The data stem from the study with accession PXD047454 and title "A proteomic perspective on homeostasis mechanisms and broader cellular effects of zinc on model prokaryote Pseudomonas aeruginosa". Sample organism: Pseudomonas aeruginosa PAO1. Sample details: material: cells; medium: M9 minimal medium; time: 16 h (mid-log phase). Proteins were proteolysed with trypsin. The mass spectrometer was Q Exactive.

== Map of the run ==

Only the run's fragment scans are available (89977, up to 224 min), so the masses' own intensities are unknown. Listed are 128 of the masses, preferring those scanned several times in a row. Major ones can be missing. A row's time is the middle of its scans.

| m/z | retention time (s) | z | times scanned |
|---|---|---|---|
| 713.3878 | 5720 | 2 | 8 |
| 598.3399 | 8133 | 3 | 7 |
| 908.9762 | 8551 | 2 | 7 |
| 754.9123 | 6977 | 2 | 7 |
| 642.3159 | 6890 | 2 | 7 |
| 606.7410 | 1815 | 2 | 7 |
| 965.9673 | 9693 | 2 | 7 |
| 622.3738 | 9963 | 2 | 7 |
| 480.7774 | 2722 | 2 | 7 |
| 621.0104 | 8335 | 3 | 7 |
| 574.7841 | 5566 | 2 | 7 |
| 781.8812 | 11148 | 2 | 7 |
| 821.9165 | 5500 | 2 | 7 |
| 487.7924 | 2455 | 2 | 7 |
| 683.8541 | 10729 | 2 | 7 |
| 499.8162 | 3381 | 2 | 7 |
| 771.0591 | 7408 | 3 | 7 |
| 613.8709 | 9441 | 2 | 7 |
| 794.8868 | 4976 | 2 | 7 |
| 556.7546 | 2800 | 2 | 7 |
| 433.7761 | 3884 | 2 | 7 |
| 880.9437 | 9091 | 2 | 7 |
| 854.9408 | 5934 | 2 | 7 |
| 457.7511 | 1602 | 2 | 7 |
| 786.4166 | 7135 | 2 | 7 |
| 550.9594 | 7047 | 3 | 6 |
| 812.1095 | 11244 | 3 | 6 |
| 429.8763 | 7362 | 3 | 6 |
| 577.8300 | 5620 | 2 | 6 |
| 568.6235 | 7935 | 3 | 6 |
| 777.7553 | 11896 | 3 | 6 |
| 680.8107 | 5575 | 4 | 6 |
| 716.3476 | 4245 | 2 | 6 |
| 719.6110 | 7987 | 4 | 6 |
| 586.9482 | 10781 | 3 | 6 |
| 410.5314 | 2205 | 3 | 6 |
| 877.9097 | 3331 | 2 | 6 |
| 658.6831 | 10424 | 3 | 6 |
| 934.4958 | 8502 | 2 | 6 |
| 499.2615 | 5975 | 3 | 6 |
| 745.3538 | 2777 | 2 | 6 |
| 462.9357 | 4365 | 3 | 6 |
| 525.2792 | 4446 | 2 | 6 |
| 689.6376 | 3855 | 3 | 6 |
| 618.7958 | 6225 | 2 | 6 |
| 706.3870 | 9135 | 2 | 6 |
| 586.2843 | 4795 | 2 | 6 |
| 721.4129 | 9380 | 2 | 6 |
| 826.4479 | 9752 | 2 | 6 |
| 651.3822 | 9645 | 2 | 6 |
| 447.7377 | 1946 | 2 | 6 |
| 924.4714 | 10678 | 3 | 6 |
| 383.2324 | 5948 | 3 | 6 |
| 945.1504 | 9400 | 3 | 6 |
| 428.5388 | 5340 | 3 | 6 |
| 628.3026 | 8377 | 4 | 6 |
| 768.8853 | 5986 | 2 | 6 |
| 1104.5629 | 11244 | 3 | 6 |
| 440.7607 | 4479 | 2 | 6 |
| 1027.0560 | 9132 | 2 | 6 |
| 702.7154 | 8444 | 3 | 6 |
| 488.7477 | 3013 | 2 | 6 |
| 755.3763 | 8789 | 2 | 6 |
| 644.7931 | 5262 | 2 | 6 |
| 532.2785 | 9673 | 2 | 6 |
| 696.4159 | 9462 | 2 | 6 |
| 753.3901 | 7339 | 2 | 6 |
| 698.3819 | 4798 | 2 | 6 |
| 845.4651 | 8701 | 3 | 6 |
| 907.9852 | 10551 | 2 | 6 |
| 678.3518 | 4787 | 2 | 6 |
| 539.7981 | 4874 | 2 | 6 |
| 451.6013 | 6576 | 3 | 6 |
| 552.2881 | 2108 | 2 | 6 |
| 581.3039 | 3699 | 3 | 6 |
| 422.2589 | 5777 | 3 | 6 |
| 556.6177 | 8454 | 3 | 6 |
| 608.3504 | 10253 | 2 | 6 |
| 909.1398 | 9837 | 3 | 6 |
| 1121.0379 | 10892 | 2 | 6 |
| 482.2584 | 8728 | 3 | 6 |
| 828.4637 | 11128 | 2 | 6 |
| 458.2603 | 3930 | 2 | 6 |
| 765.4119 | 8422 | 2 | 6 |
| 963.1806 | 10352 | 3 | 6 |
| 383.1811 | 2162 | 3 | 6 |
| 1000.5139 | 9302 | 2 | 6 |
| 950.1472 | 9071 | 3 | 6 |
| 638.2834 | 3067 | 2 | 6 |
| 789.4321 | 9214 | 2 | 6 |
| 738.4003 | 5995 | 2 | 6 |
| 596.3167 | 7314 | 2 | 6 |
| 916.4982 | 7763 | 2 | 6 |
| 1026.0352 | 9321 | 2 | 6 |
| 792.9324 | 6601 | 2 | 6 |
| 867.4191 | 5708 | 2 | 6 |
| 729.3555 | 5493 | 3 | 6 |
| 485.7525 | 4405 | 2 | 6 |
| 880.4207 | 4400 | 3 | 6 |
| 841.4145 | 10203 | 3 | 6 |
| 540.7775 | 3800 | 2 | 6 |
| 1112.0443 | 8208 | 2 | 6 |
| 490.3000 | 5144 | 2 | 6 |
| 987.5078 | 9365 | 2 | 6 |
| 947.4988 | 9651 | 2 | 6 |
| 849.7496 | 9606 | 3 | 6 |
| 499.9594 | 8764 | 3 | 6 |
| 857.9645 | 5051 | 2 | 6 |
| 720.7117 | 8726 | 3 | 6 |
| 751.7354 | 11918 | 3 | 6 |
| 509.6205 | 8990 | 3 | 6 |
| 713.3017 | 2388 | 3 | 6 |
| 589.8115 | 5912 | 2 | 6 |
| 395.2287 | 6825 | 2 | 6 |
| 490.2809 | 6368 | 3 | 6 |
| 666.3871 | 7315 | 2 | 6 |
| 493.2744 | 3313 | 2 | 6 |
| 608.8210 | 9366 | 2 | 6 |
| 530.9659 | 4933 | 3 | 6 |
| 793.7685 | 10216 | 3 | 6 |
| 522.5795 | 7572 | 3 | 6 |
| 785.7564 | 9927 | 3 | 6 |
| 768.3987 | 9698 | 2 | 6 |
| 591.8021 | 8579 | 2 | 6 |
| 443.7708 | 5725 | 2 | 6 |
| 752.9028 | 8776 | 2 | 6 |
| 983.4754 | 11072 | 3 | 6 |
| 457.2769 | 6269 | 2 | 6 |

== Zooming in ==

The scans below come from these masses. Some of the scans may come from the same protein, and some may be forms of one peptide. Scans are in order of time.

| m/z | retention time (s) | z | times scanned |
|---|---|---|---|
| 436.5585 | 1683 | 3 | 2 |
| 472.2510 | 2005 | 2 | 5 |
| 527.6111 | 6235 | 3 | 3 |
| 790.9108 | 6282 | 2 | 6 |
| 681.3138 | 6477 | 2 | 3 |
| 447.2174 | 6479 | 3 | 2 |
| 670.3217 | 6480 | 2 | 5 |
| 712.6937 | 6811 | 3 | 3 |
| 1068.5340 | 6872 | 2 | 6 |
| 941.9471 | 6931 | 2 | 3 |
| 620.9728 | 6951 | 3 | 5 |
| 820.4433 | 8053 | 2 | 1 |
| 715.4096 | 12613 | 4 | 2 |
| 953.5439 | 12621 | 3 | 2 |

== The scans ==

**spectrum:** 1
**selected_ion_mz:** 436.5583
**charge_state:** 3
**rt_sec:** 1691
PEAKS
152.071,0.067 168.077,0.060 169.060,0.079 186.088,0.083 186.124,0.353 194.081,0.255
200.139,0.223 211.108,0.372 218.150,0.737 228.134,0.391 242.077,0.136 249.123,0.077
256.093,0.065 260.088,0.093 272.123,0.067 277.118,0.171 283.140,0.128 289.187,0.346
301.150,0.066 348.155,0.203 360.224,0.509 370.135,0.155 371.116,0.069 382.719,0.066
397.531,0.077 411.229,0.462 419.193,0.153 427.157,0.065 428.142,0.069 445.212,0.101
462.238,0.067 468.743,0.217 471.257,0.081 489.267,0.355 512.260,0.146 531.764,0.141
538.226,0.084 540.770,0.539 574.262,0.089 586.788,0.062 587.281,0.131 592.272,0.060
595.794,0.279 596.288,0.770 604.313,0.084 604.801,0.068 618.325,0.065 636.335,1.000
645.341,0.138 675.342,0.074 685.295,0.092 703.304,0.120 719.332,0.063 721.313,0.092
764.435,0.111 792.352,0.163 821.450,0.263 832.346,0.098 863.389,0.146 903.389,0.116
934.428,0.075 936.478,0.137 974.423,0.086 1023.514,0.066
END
Leading candidate: VQGSDGKFEAAAK
Posterior probability: 99%
Could also be: none
Protein: B-type flagellin (fliC, P72151)
Fragment annotation: 218.150 y2+, 289.187 y3+, 360.224 y4+, 489.267 y5+, 636.335 y6+, 764.435 y7+, 382.719 y7++, 821.450 y8+, 411.229 y8++, 936.478 y9+, 468.743 y9++, 1023.514 y10+, 512.260 y10++, 540.770 y11++, 604.801 y12++, 228.134 b2+, 471.257 y5-H2O+, 618.325 y6-H2O+, 531.764 y11-H2O++, 595.794 y12-H2O++, 596.288 y12-NH3++, 211.108 b2-NH3+, 200.139 a2+, 186.088 internal QG, 186.124 internal GK, 242.077 internal GSD-H2O, 249.123 internal FE-CO, 260.088 internal GSD, 272.123 internal EAA, 277.118 internal FE, 301.150 internal DGK, 348.155 internal FEA, 419.193 internal FEAA, 462.238 internal GKFE

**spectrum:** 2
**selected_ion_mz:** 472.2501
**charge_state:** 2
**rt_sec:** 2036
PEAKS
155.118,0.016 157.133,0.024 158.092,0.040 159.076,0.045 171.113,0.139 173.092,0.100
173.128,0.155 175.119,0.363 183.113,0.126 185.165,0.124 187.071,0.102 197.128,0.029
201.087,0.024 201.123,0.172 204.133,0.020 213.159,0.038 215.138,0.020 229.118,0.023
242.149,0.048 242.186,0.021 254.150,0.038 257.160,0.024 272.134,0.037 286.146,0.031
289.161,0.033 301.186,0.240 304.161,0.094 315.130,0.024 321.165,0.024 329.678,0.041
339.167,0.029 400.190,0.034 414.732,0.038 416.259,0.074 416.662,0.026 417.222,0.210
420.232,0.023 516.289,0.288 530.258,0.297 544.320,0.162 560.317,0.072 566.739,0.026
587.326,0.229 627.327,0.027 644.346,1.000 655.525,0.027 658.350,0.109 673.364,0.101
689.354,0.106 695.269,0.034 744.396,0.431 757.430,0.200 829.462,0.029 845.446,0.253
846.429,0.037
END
Leading candidate: ADLGAVQNR
Posterior probability: 99%
Could also be: none
Protein: B-type flagellin (fliC, P72151)
Fragment annotation: 175.119 y1+, 289.161 y2+, 417.222 y3+, 516.289 y4+, 587.326 y5+, 644.346 y6+, 757.430 y7+, 187.071 b2+, 158.092 y1-NH3+, 272.134 y2-NH3+, 400.190 y3-NH3+, 339.167 b4-H2O+, 159.076 a2+, 171.113 internal LG, 229.118 internal DL, 242.149 internal LGA
Apparently also in the isolation window: VTAEQLQR/2 at m/z 472.76, with 201.123 b2+, 416.259 y3+, 544.320 y4+, 673.364 y5+, 744.396 y6+, 845.446 y7+

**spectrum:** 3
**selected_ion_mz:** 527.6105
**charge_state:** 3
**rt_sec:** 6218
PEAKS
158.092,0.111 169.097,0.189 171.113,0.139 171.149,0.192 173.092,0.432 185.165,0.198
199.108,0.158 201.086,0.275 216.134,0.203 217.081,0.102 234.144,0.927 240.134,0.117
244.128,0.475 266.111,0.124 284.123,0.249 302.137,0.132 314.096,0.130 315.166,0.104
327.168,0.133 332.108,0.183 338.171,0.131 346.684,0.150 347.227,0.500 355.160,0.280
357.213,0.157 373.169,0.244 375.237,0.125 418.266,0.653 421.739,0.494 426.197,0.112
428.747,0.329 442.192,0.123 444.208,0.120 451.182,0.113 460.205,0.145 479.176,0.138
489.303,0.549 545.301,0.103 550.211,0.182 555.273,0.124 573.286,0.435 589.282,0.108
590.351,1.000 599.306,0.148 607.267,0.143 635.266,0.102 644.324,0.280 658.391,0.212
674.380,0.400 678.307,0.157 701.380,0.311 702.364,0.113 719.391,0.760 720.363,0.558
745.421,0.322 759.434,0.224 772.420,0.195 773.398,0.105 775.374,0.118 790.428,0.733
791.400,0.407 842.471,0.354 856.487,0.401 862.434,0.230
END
Leading candidate: IKDTDFAAETAALSK
Posterior probability: 99%
Could also be: none
Protein: B-type flagellin (fliC, P72151)
Fragment annotation: 234.144 y2+, 347.227 y3+, 418.266 y4+, 489.303 y5+, 590.351 y6+, 719.391 y7+, 790.428 y8+, 357.213 b3+, 573.286 b5+, 720.363 b6+, 791.400 b7+, 862.434 b8+, 216.134 y2-H2O+, 701.380 y7-H2O+, 702.364 y7-NH3+, 772.420 y8-H2O+, 555.273 b5-H2O+, 173.092 internal TA, 201.086 internal AE, 217.081 internal DT, 244.128 internal KD, 284.123 internal AET-H2O, 302.137 internal AET, 314.096 internal DTD-H2O, 332.108 internal DTD, 373.169 internal AAET, 460.205 internal KDTD, 479.176 internal DTDF

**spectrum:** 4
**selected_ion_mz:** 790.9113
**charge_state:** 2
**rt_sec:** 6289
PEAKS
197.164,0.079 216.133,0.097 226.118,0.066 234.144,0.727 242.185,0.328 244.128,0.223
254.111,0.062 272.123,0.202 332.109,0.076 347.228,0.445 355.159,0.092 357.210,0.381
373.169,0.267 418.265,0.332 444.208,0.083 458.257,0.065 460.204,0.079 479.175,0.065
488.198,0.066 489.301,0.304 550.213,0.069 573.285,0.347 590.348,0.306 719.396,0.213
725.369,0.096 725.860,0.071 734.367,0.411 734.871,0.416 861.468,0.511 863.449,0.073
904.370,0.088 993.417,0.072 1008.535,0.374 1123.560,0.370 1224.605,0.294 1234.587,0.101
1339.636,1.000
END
The same neutral mass as scan 3, in a different charge state. The peaks in common include that scan's b3+, b5+, y2+, y3+, y4+, y5+, y6+ and y7+.
Leading candidate: IKDTDFAAETAALSK
Posterior probability: 99%
Could also be: none
Protein: B-type flagellin (fliC, P72151)
Fragment annotation: 234.144 y2+, 347.228 y3+, 418.265 y4+, 489.301 y5+, 590.348 y6+, 719.396 y7+, 861.468 y9+, 1008.535 y10+, 1123.560 y11+, 1224.605 y12+, 1339.636 y13+, 734.367 y14++, 242.185 b2+, 357.210 b3+, 458.257 b4+, 573.285 b5+, 1234.587 b12+, 216.133 y2-H2O+, 725.369 y14-H2O++, 725.860 y14-NH3++, 244.128 internal KD, 254.111 internal AAE-H2O, 272.123 internal AAE, 332.109 internal DTD, 373.169 internal AAET, 460.204 internal KDTD, 479.175 internal DTDF, 734.871 y14++ isotope

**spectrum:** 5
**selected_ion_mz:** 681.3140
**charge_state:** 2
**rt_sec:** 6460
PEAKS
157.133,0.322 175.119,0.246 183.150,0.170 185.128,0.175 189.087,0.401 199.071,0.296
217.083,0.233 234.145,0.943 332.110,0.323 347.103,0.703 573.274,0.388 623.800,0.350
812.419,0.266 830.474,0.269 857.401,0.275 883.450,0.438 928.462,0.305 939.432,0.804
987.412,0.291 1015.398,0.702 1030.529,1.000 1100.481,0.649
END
Leading candidate: DTDFAAETAALSK, carrying a sodium ion in place of a proton (+21.982 Da) at an undetermined site
Posterior probability: 90%
Could also be: none
Protein: B-type flagellin (fliC, P72151)
Fragment annotation: 234.145 y2+, 812.419 y8+, 883.450 y9+, 1030.529 y10+, 573.274 y11++, 623.800 y12++, 217.083 b2+, 332.110 b3+, 1015.398 b10+, 199.071 b2-H2O+, 189.087 a2+, 157.133 internal AL-CO, 185.128 internal AL

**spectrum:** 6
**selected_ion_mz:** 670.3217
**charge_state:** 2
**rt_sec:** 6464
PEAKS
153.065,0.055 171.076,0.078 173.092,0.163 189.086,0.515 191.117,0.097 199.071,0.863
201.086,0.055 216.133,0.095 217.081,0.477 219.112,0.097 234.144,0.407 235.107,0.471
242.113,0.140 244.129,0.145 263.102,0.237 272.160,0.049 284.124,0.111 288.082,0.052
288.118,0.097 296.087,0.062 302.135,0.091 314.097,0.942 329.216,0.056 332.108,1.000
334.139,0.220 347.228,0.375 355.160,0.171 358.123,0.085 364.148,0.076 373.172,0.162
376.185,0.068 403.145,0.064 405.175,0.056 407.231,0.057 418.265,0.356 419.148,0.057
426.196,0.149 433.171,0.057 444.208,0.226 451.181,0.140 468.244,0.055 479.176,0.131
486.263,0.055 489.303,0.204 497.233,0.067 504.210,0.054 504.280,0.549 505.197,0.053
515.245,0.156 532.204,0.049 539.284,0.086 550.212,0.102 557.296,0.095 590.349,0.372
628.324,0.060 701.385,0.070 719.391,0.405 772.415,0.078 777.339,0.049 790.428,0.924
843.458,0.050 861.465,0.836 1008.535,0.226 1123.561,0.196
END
Compared with scan 5, the neutral mass is about 21.98 Da lighter. The peaks in common include scan 5's b2+, b3+ and y2+. Moved by the same mass: that scan's y8+ to 790.428, y9+ to 861.465, y10+ to 1008.535.
Leading candidate: DTDFAAETAALSK
Posterior probability: 99%
Could also be: none
Protein: B-type flagellin (fliC, P72151)
Fragment annotation: 234.144 y2+, 347.228 y3+, 418.265 y4+, 489.303 y5+, 590.349 y6+, 719.391 y7+, 790.428 y8+, 861.465 y9+, 1008.535 y10+, 1123.561 y11+, 217.081 b2+, 332.108 b3+, 479.176 b4+, 550.212 b5+, 216.133 y2-H2O+, 329.216 y3-H2O+, 701.385 y7-H2O+, 772.415 y8-H2O+, 843.458 y9-H2O+, 199.071 b2-H2O+, 314.097 b3-H2O+, 532.204 b5-H2O+, 189.086 a2+, 451.181 a4+, 173.092 internal TA, 191.117 internal FA-CO, 201.086 internal AE, 219.112 internal FA, 235.107 internal DF-CO, 244.129 internal TAA, 263.102 internal DF, 272.160 internal ALS, 284.124 internal AET-H2O, 302.135 internal AET, 334.139 internal DFA, 364.148 internal TDF, 373.172 internal AAET, 405.175 internal DFAA

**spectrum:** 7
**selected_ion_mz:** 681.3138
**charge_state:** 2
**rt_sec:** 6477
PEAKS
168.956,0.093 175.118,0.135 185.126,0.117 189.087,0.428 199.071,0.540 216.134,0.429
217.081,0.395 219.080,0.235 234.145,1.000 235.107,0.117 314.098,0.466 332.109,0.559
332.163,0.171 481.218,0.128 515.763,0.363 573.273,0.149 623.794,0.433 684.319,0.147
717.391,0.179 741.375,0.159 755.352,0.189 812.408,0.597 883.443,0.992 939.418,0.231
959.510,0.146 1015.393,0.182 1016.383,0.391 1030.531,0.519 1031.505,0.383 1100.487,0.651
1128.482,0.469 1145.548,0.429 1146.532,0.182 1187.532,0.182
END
Same precursor as scan 5 and at about the same time. Shared peaks include that scan's b3+, b10+, y2+, y8+, y9+, y10+, y11++ and y12++.
Leading candidate: DTDFAAETAALSK plus a sodium ion in place of a proton (+21.982 Da), site not determined
Posterior probability: 90%
Could also be: none
Protein: B-type flagellin (fliC, P72151)
Fragment annotation: 234.145 y2+, 741.375 y7+, 812.408 y8+, 883.443 y9+, 1030.531 y10+, 515.763 y10++, 1145.548 y11+, 573.273 y11++, 623.794 y12++, 217.081 b2+, 332.109 b3+, 1015.393 b10+, 1128.482 b11+, 216.134 y2-H2O+, 199.071 b2-H2O+, 314.098 b3-H2O+, 189.087 a2+, 1100.487 a11+

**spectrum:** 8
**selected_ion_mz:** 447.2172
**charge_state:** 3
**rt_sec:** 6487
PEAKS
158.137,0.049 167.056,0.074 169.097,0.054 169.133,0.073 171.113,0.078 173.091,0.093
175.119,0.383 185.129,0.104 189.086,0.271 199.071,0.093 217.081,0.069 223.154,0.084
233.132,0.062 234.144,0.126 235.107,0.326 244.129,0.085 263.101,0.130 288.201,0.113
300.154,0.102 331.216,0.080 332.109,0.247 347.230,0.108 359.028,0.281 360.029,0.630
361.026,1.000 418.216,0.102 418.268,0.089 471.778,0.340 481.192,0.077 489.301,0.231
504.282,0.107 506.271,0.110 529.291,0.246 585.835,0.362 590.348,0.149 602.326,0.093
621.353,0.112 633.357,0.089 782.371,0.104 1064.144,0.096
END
The same neutral mass as scan 6, at another charge and at about the same time. Shared peaks include that scan's b2+, b3+, y2+, y3+, y4+, y5+ and y6+.
Leading candidate: DTDFAAETAALSK
Posterior probability: 99%
Could also be: none
Protein: B-type flagellin (fliC, P72151)
Fragment annotation: 234.144 y2+, 347.230 y3+, 418.268 y4+, 489.301 y5+, 590.348 y6+, 217.081 b2+, 332.109 b3+, 199.071 b2-H2O+, 189.086 a2+

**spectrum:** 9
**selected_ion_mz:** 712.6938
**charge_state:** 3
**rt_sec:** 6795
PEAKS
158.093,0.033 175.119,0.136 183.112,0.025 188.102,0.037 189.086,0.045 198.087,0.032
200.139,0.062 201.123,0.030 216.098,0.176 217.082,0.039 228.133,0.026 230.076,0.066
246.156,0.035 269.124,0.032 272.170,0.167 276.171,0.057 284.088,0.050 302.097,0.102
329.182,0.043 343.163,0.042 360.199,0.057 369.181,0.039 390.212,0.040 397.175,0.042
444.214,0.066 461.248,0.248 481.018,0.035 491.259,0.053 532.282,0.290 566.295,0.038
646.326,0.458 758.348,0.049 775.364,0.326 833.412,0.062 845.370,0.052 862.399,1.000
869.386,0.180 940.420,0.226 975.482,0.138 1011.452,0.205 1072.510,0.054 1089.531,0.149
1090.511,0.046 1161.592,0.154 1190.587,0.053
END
Leading candidate: FKNTIDNLTNISENATNAR
Posterior probability: 99%
Could also be: none
Protein: B-type flagellin (fliC, P72151)
Fragment annotation: 175.119 y1+, 246.156 y2+, 360.199 y3+, 461.248 y4+, 532.282 y5+, 646.326 y6+, 775.364 y7+, 862.399 y8+, 975.482 y9+, 1089.531 y10+, 1190.587 y11+, 276.171 b2+, 390.212 b3+, 491.259 b4+, 833.412 b7+, 1161.592 b10+, 158.093 y1-NH3+, 444.214 y4-NH3+, 758.348 y7-NH3+, 845.370 y8-NH3+, 1072.510 y10-NH3+, 183.112 internal IS-H2O, 188.102 internal NT-CO, 189.086 internal SE-CO, 198.087 internal NT-H2O, 200.139 internal NL-CO, 201.123 internal IS, 216.098 internal NT, 217.082 internal SE, 228.133 internal NL, 230.076 internal DN, 329.182 internal NTI, 343.163 internal IDN

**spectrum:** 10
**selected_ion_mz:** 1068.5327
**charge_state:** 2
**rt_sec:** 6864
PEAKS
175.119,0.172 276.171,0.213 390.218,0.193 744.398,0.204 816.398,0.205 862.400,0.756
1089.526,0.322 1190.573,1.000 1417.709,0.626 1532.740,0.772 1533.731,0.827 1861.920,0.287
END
Same neutral mass as scan 9, at another charge. Shared peaks include that scan's b2+, b3+, y1+, y8+, y10+ and y11+.
Leading candidate: FKNTIDNLTNISENATNAR
Posterior probability: 90%
Could also be: none
Protein: B-type flagellin (fliC, P72151)
Fragment annotation: 175.119 y1+, 862.400 y8+, 1089.526 y10+, 1190.573 y11+, 1417.709 y13+, 1532.740 y14+, 276.171 b2+, 390.218 b3+, 816.398 b7-NH3+, 1533.731 y14+ isotope

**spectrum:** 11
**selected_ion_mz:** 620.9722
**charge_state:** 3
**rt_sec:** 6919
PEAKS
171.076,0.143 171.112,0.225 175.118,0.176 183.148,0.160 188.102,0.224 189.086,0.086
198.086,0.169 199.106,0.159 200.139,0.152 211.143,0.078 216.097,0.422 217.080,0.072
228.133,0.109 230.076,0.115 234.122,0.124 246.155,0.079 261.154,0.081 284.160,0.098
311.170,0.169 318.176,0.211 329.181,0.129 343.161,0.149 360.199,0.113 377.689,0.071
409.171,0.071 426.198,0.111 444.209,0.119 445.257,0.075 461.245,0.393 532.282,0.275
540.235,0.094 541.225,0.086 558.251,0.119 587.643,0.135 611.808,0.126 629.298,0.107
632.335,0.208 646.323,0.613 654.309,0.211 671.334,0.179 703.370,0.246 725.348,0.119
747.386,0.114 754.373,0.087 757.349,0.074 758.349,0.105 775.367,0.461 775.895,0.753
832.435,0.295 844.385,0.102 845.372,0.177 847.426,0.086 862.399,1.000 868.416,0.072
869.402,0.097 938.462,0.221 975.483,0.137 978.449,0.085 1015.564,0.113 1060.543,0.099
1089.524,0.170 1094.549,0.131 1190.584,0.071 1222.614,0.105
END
Compared with scan 10, this peptide measures about 275.16 Da lighter. Shared peaks include that scan's y1+, y8+ and y10+.
Leading candidate: NTIDNLTNISENATNAR
Posterior probability: 99%
Could also be: none
Protein: B-type flagellin (fliC, P72151)
Fragment annotation: 175.118 y1+, 246.155 y2+, 360.199 y3+, 461.245 y4+, 532.282 y5+, 646.323 y6+, 775.367 y7+, 862.399 y8+, 975.483 y9+, 1089.524 y10+, 216.097 b2+, 329.181 b3+, 444.209 b4+, 558.251 b5+, 671.334 b6+, 629.298 y6-NH3+, 844.385 y8-H2O+, 845.372 y8-NH3+, 198.086 b2-H2O+, 311.170 b3-H2O+, 426.198 b4-H2O+, 540.235 b5-H2O+, 541.225 b5-NH3+, 654.309 b6-NH3+, 754.373 b7-H2O+, 868.416 b8-H2O+, 869.402 b8-NH3+, 188.102 a2+, 189.086 internal SE-CO, 200.139 internal NL-CO, 217.080 internal SE, 228.133 internal NL, 230.076 internal DN, 343.161 internal IDN

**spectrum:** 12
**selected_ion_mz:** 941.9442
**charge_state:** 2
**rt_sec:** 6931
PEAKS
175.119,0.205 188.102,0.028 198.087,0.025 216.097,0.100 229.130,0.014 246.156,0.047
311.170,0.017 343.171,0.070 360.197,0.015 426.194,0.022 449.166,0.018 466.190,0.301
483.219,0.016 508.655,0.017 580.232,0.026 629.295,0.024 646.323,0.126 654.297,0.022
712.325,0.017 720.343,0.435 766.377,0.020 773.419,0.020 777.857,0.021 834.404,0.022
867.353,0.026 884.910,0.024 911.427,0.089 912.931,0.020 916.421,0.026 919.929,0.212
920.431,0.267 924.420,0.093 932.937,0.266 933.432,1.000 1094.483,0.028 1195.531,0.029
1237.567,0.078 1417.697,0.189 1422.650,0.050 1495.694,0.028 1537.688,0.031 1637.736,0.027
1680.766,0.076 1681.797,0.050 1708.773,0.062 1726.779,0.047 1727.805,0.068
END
Against scan 11, the neutral mass is about 21.98 Da heavier. Recurring here: that scan's b2+, y1+, y2+, y3+ and y6+. Shifted by that mass: that scan's b4+ to 466.190, b5+ to 580.232.
Leading candidate: NTIDNLTNISENATNAR plus a sodium ion in place of a proton (+21.982 Da), site not determined
Posterior probability: 90%
Could also be: none
Protein: B-type flagellin (fliC, P72151)
Fragment annotation: 175.119 y1+, 246.156 y2+, 360.197 y3+, 646.323 y6+, 1417.697 y13+, 777.857 y14++, 834.404 y15++, 884.910 y16++, 216.097 b2+, 466.190 b4+, 580.232 b5+, 1237.567 b11+, 1422.650 b13+, 1637.736 b15+, 1708.773 b16+, 229.130 y2-NH3+, 343.171 y3-NH3+, 629.295 y6-NH3+, 1537.688 y14-NH3+, 198.087 b2-H2O+, 311.170 b3-H2O+, 449.166 b4-NH3+, 188.102 a2+, 1680.766 a16+, 932.937 p-H2O++, 933.432 p-NH3++

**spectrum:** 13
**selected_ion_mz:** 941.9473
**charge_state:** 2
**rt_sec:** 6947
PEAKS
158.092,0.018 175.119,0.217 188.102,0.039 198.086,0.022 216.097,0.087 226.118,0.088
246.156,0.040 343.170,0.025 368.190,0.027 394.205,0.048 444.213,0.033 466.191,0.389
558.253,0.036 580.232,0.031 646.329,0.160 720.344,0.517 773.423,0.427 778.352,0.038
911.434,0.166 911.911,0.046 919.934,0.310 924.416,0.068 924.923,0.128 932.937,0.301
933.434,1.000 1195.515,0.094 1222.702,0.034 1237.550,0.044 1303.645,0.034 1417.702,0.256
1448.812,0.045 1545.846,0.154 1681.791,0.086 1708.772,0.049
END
Leading candidate: NTIDNLTNISENATNAR with a sodium ion in place of a proton (+21.982 Da); the site is not settled
Posterior probability: 40%
Could also be: none
Protein: B-type flagellin (fliC, P72151), if the peptide is right
Fragment annotation: 175.119 y1+, 246.156 y2+, 646.329 y6+, 1303.645 y12+, 1417.702 y13+, 216.097 b2+, 466.191 b4+, 580.232 b5+, 1708.772 b16+, 158.092 y1-NH3+, 343.170 y3-NH3+, 198.086 b2-H2O+, 188.102 a2+, 932.937 p-H2O++, 933.434 p-NH3++

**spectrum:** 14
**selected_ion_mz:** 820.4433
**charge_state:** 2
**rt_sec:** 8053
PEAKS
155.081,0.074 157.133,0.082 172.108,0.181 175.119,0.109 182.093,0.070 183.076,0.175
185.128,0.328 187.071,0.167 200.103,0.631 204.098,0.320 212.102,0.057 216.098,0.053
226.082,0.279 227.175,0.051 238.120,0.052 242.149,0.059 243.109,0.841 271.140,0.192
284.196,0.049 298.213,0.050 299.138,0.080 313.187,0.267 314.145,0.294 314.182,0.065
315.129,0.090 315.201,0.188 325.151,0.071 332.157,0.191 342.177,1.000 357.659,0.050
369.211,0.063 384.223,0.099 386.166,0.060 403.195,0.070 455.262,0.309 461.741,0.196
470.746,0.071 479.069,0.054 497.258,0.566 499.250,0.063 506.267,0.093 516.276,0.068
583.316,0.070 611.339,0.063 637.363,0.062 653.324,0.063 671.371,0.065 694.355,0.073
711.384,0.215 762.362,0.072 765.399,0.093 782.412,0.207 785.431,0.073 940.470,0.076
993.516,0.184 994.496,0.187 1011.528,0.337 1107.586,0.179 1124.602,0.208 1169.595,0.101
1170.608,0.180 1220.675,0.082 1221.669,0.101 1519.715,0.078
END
Leading candidate: NQVLQQAGTAILAQAN
Posterior probability: 99%
Could also be: none
Protein: B-type flagellin (fliC, P72151)
Fragment annotation: 204.098 y2+, 332.157 y3+, 403.195 y4+, 516.276 y5+, 243.109 b2+, 342.177 b3+, 455.262 b4+, 583.316 b5+, 711.384 b6+, 782.412 b7+, 940.470 b9+, 1011.528 b10+, 1124.602 b11+, 187.071 y2-NH3+, 314.145 y3-H2O+, 315.129 y3-NH3+, 386.166 y4-NH3+, 499.250 y5-NH3+, 226.082 b2-NH3+, 325.151 b3-NH3+, 694.355 b6-NH3+, 765.399 b7-NH3+, 993.516 b10-H2O+, 994.496 b10-NH3+, 1107.586 b11-NH3+, 1220.675 b12-NH3+, 314.182 a3+, 157.133 internal AI-CO, 172.108 internal QA-CO, 185.128 internal AI, 200.103 internal QA, 227.175 internal IL, 242.149 internal LQ, 271.140 internal AQA, 298.213 internal AIL, 313.187 internal LAQ, 384.223 internal LAQA, 1221.669 b12-NH3+ isotope

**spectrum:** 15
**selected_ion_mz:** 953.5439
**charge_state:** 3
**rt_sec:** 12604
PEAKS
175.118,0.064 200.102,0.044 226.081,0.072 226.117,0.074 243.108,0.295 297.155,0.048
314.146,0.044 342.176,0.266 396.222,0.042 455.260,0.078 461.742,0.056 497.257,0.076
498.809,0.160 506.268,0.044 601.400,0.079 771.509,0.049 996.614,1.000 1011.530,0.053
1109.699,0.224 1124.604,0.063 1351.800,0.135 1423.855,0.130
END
Compared with scan 14, the neutral mass is about 1218.74 Da heavier. Recurring here: scan 14's b2+, b3+, b4+ and b11+.
Leading candidate: NQVLQQAGTAILAQANQLPQAVLSLLR
Posterior probability: 90%
Could also be: none
Protein: B-type flagellin (fliC, P72151)
Fragment annotation: 175.118 y1+, 601.400 y5+, 771.509 y7+, 996.614 y9+, 498.809 y9++, 1109.699 y10+, 1351.800 y12+, 243.108 b2+, 342.176 b3+, 455.260 b4+, 1124.604 b11+, 226.081 b2-NH3+, 200.102 internal QA, 226.117 internal PQ, 297.155 internal PQA, 314.146 internal QAN, 396.222 internal PQAV

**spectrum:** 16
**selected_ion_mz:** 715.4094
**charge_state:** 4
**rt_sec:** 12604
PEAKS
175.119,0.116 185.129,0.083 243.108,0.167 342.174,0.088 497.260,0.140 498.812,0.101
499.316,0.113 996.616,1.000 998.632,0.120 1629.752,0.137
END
Same neutral mass as scan 15, at another charge and at about the same time. Shared peaks include that scan's b2+, b3+, y1+, y9+ and y9++.
Leading candidate: NQVLQQAGTAILAQANQLPQAVLSLLR
Posterior probability: 60%
Could also be: none
Protein: B-type flagellin (fliC, P72151), if the peptide is right
Fragment annotation: 175.119 y1+, 996.616 y9+, 498.812 y9++, 243.108 b2+, 342.174 b3+, 185.129 internal AI, 499.316 y9++ isotope

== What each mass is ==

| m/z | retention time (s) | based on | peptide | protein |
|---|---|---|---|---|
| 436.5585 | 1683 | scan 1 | VQGSDGKFEAAAK | fliC |
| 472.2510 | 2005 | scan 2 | ADLGAVQNR | fliC |
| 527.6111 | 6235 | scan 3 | IKDTDFAAETAALSK | fliC |
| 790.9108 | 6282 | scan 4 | IKDTDFAAETAALSK | fliC |
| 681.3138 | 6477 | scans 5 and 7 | DTDFAAETAALSK + a sodium ion in place of a proton (+21.982 Da) (site open) | fliC |
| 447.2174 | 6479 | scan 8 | DTDFAAETAALSK | fliC |
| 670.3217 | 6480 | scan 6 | DTDFAAETAALSK | fliC |
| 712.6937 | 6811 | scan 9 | FKNTIDNLTNISENATNAR | fliC |
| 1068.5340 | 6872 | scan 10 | FKNTIDNLTNISENATNAR | fliC |
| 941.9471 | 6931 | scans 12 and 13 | NTIDNLTNISENATNAR with a sodium ion in place of a proton (+21.982 Da); the site is not settled | fliC |
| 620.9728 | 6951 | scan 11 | NTIDNLTNISENATNAR | fliC |
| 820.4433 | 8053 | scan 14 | NQVLQQAGTAILAQAN | fliC |
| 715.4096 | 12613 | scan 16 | NQVLQQAGTAILAQANQLPQAVLSLLR (uncertain) | fliC, if the peptide is right |
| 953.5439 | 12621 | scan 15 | NQVLQQAGTAILAQANQLPQAVLSLLR | fliC |

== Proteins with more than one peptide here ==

- Scans 1, 2, 3, 4, 5, 6, 7, 8, 9, 10, 11, 12, 14 and 15: 8 peptides of B-type flagellin (fliC, P72151). These scans cover residues 325-337, 417-444 and 447-488 of its 488 residues. Scans 13 and 16 may belong here too.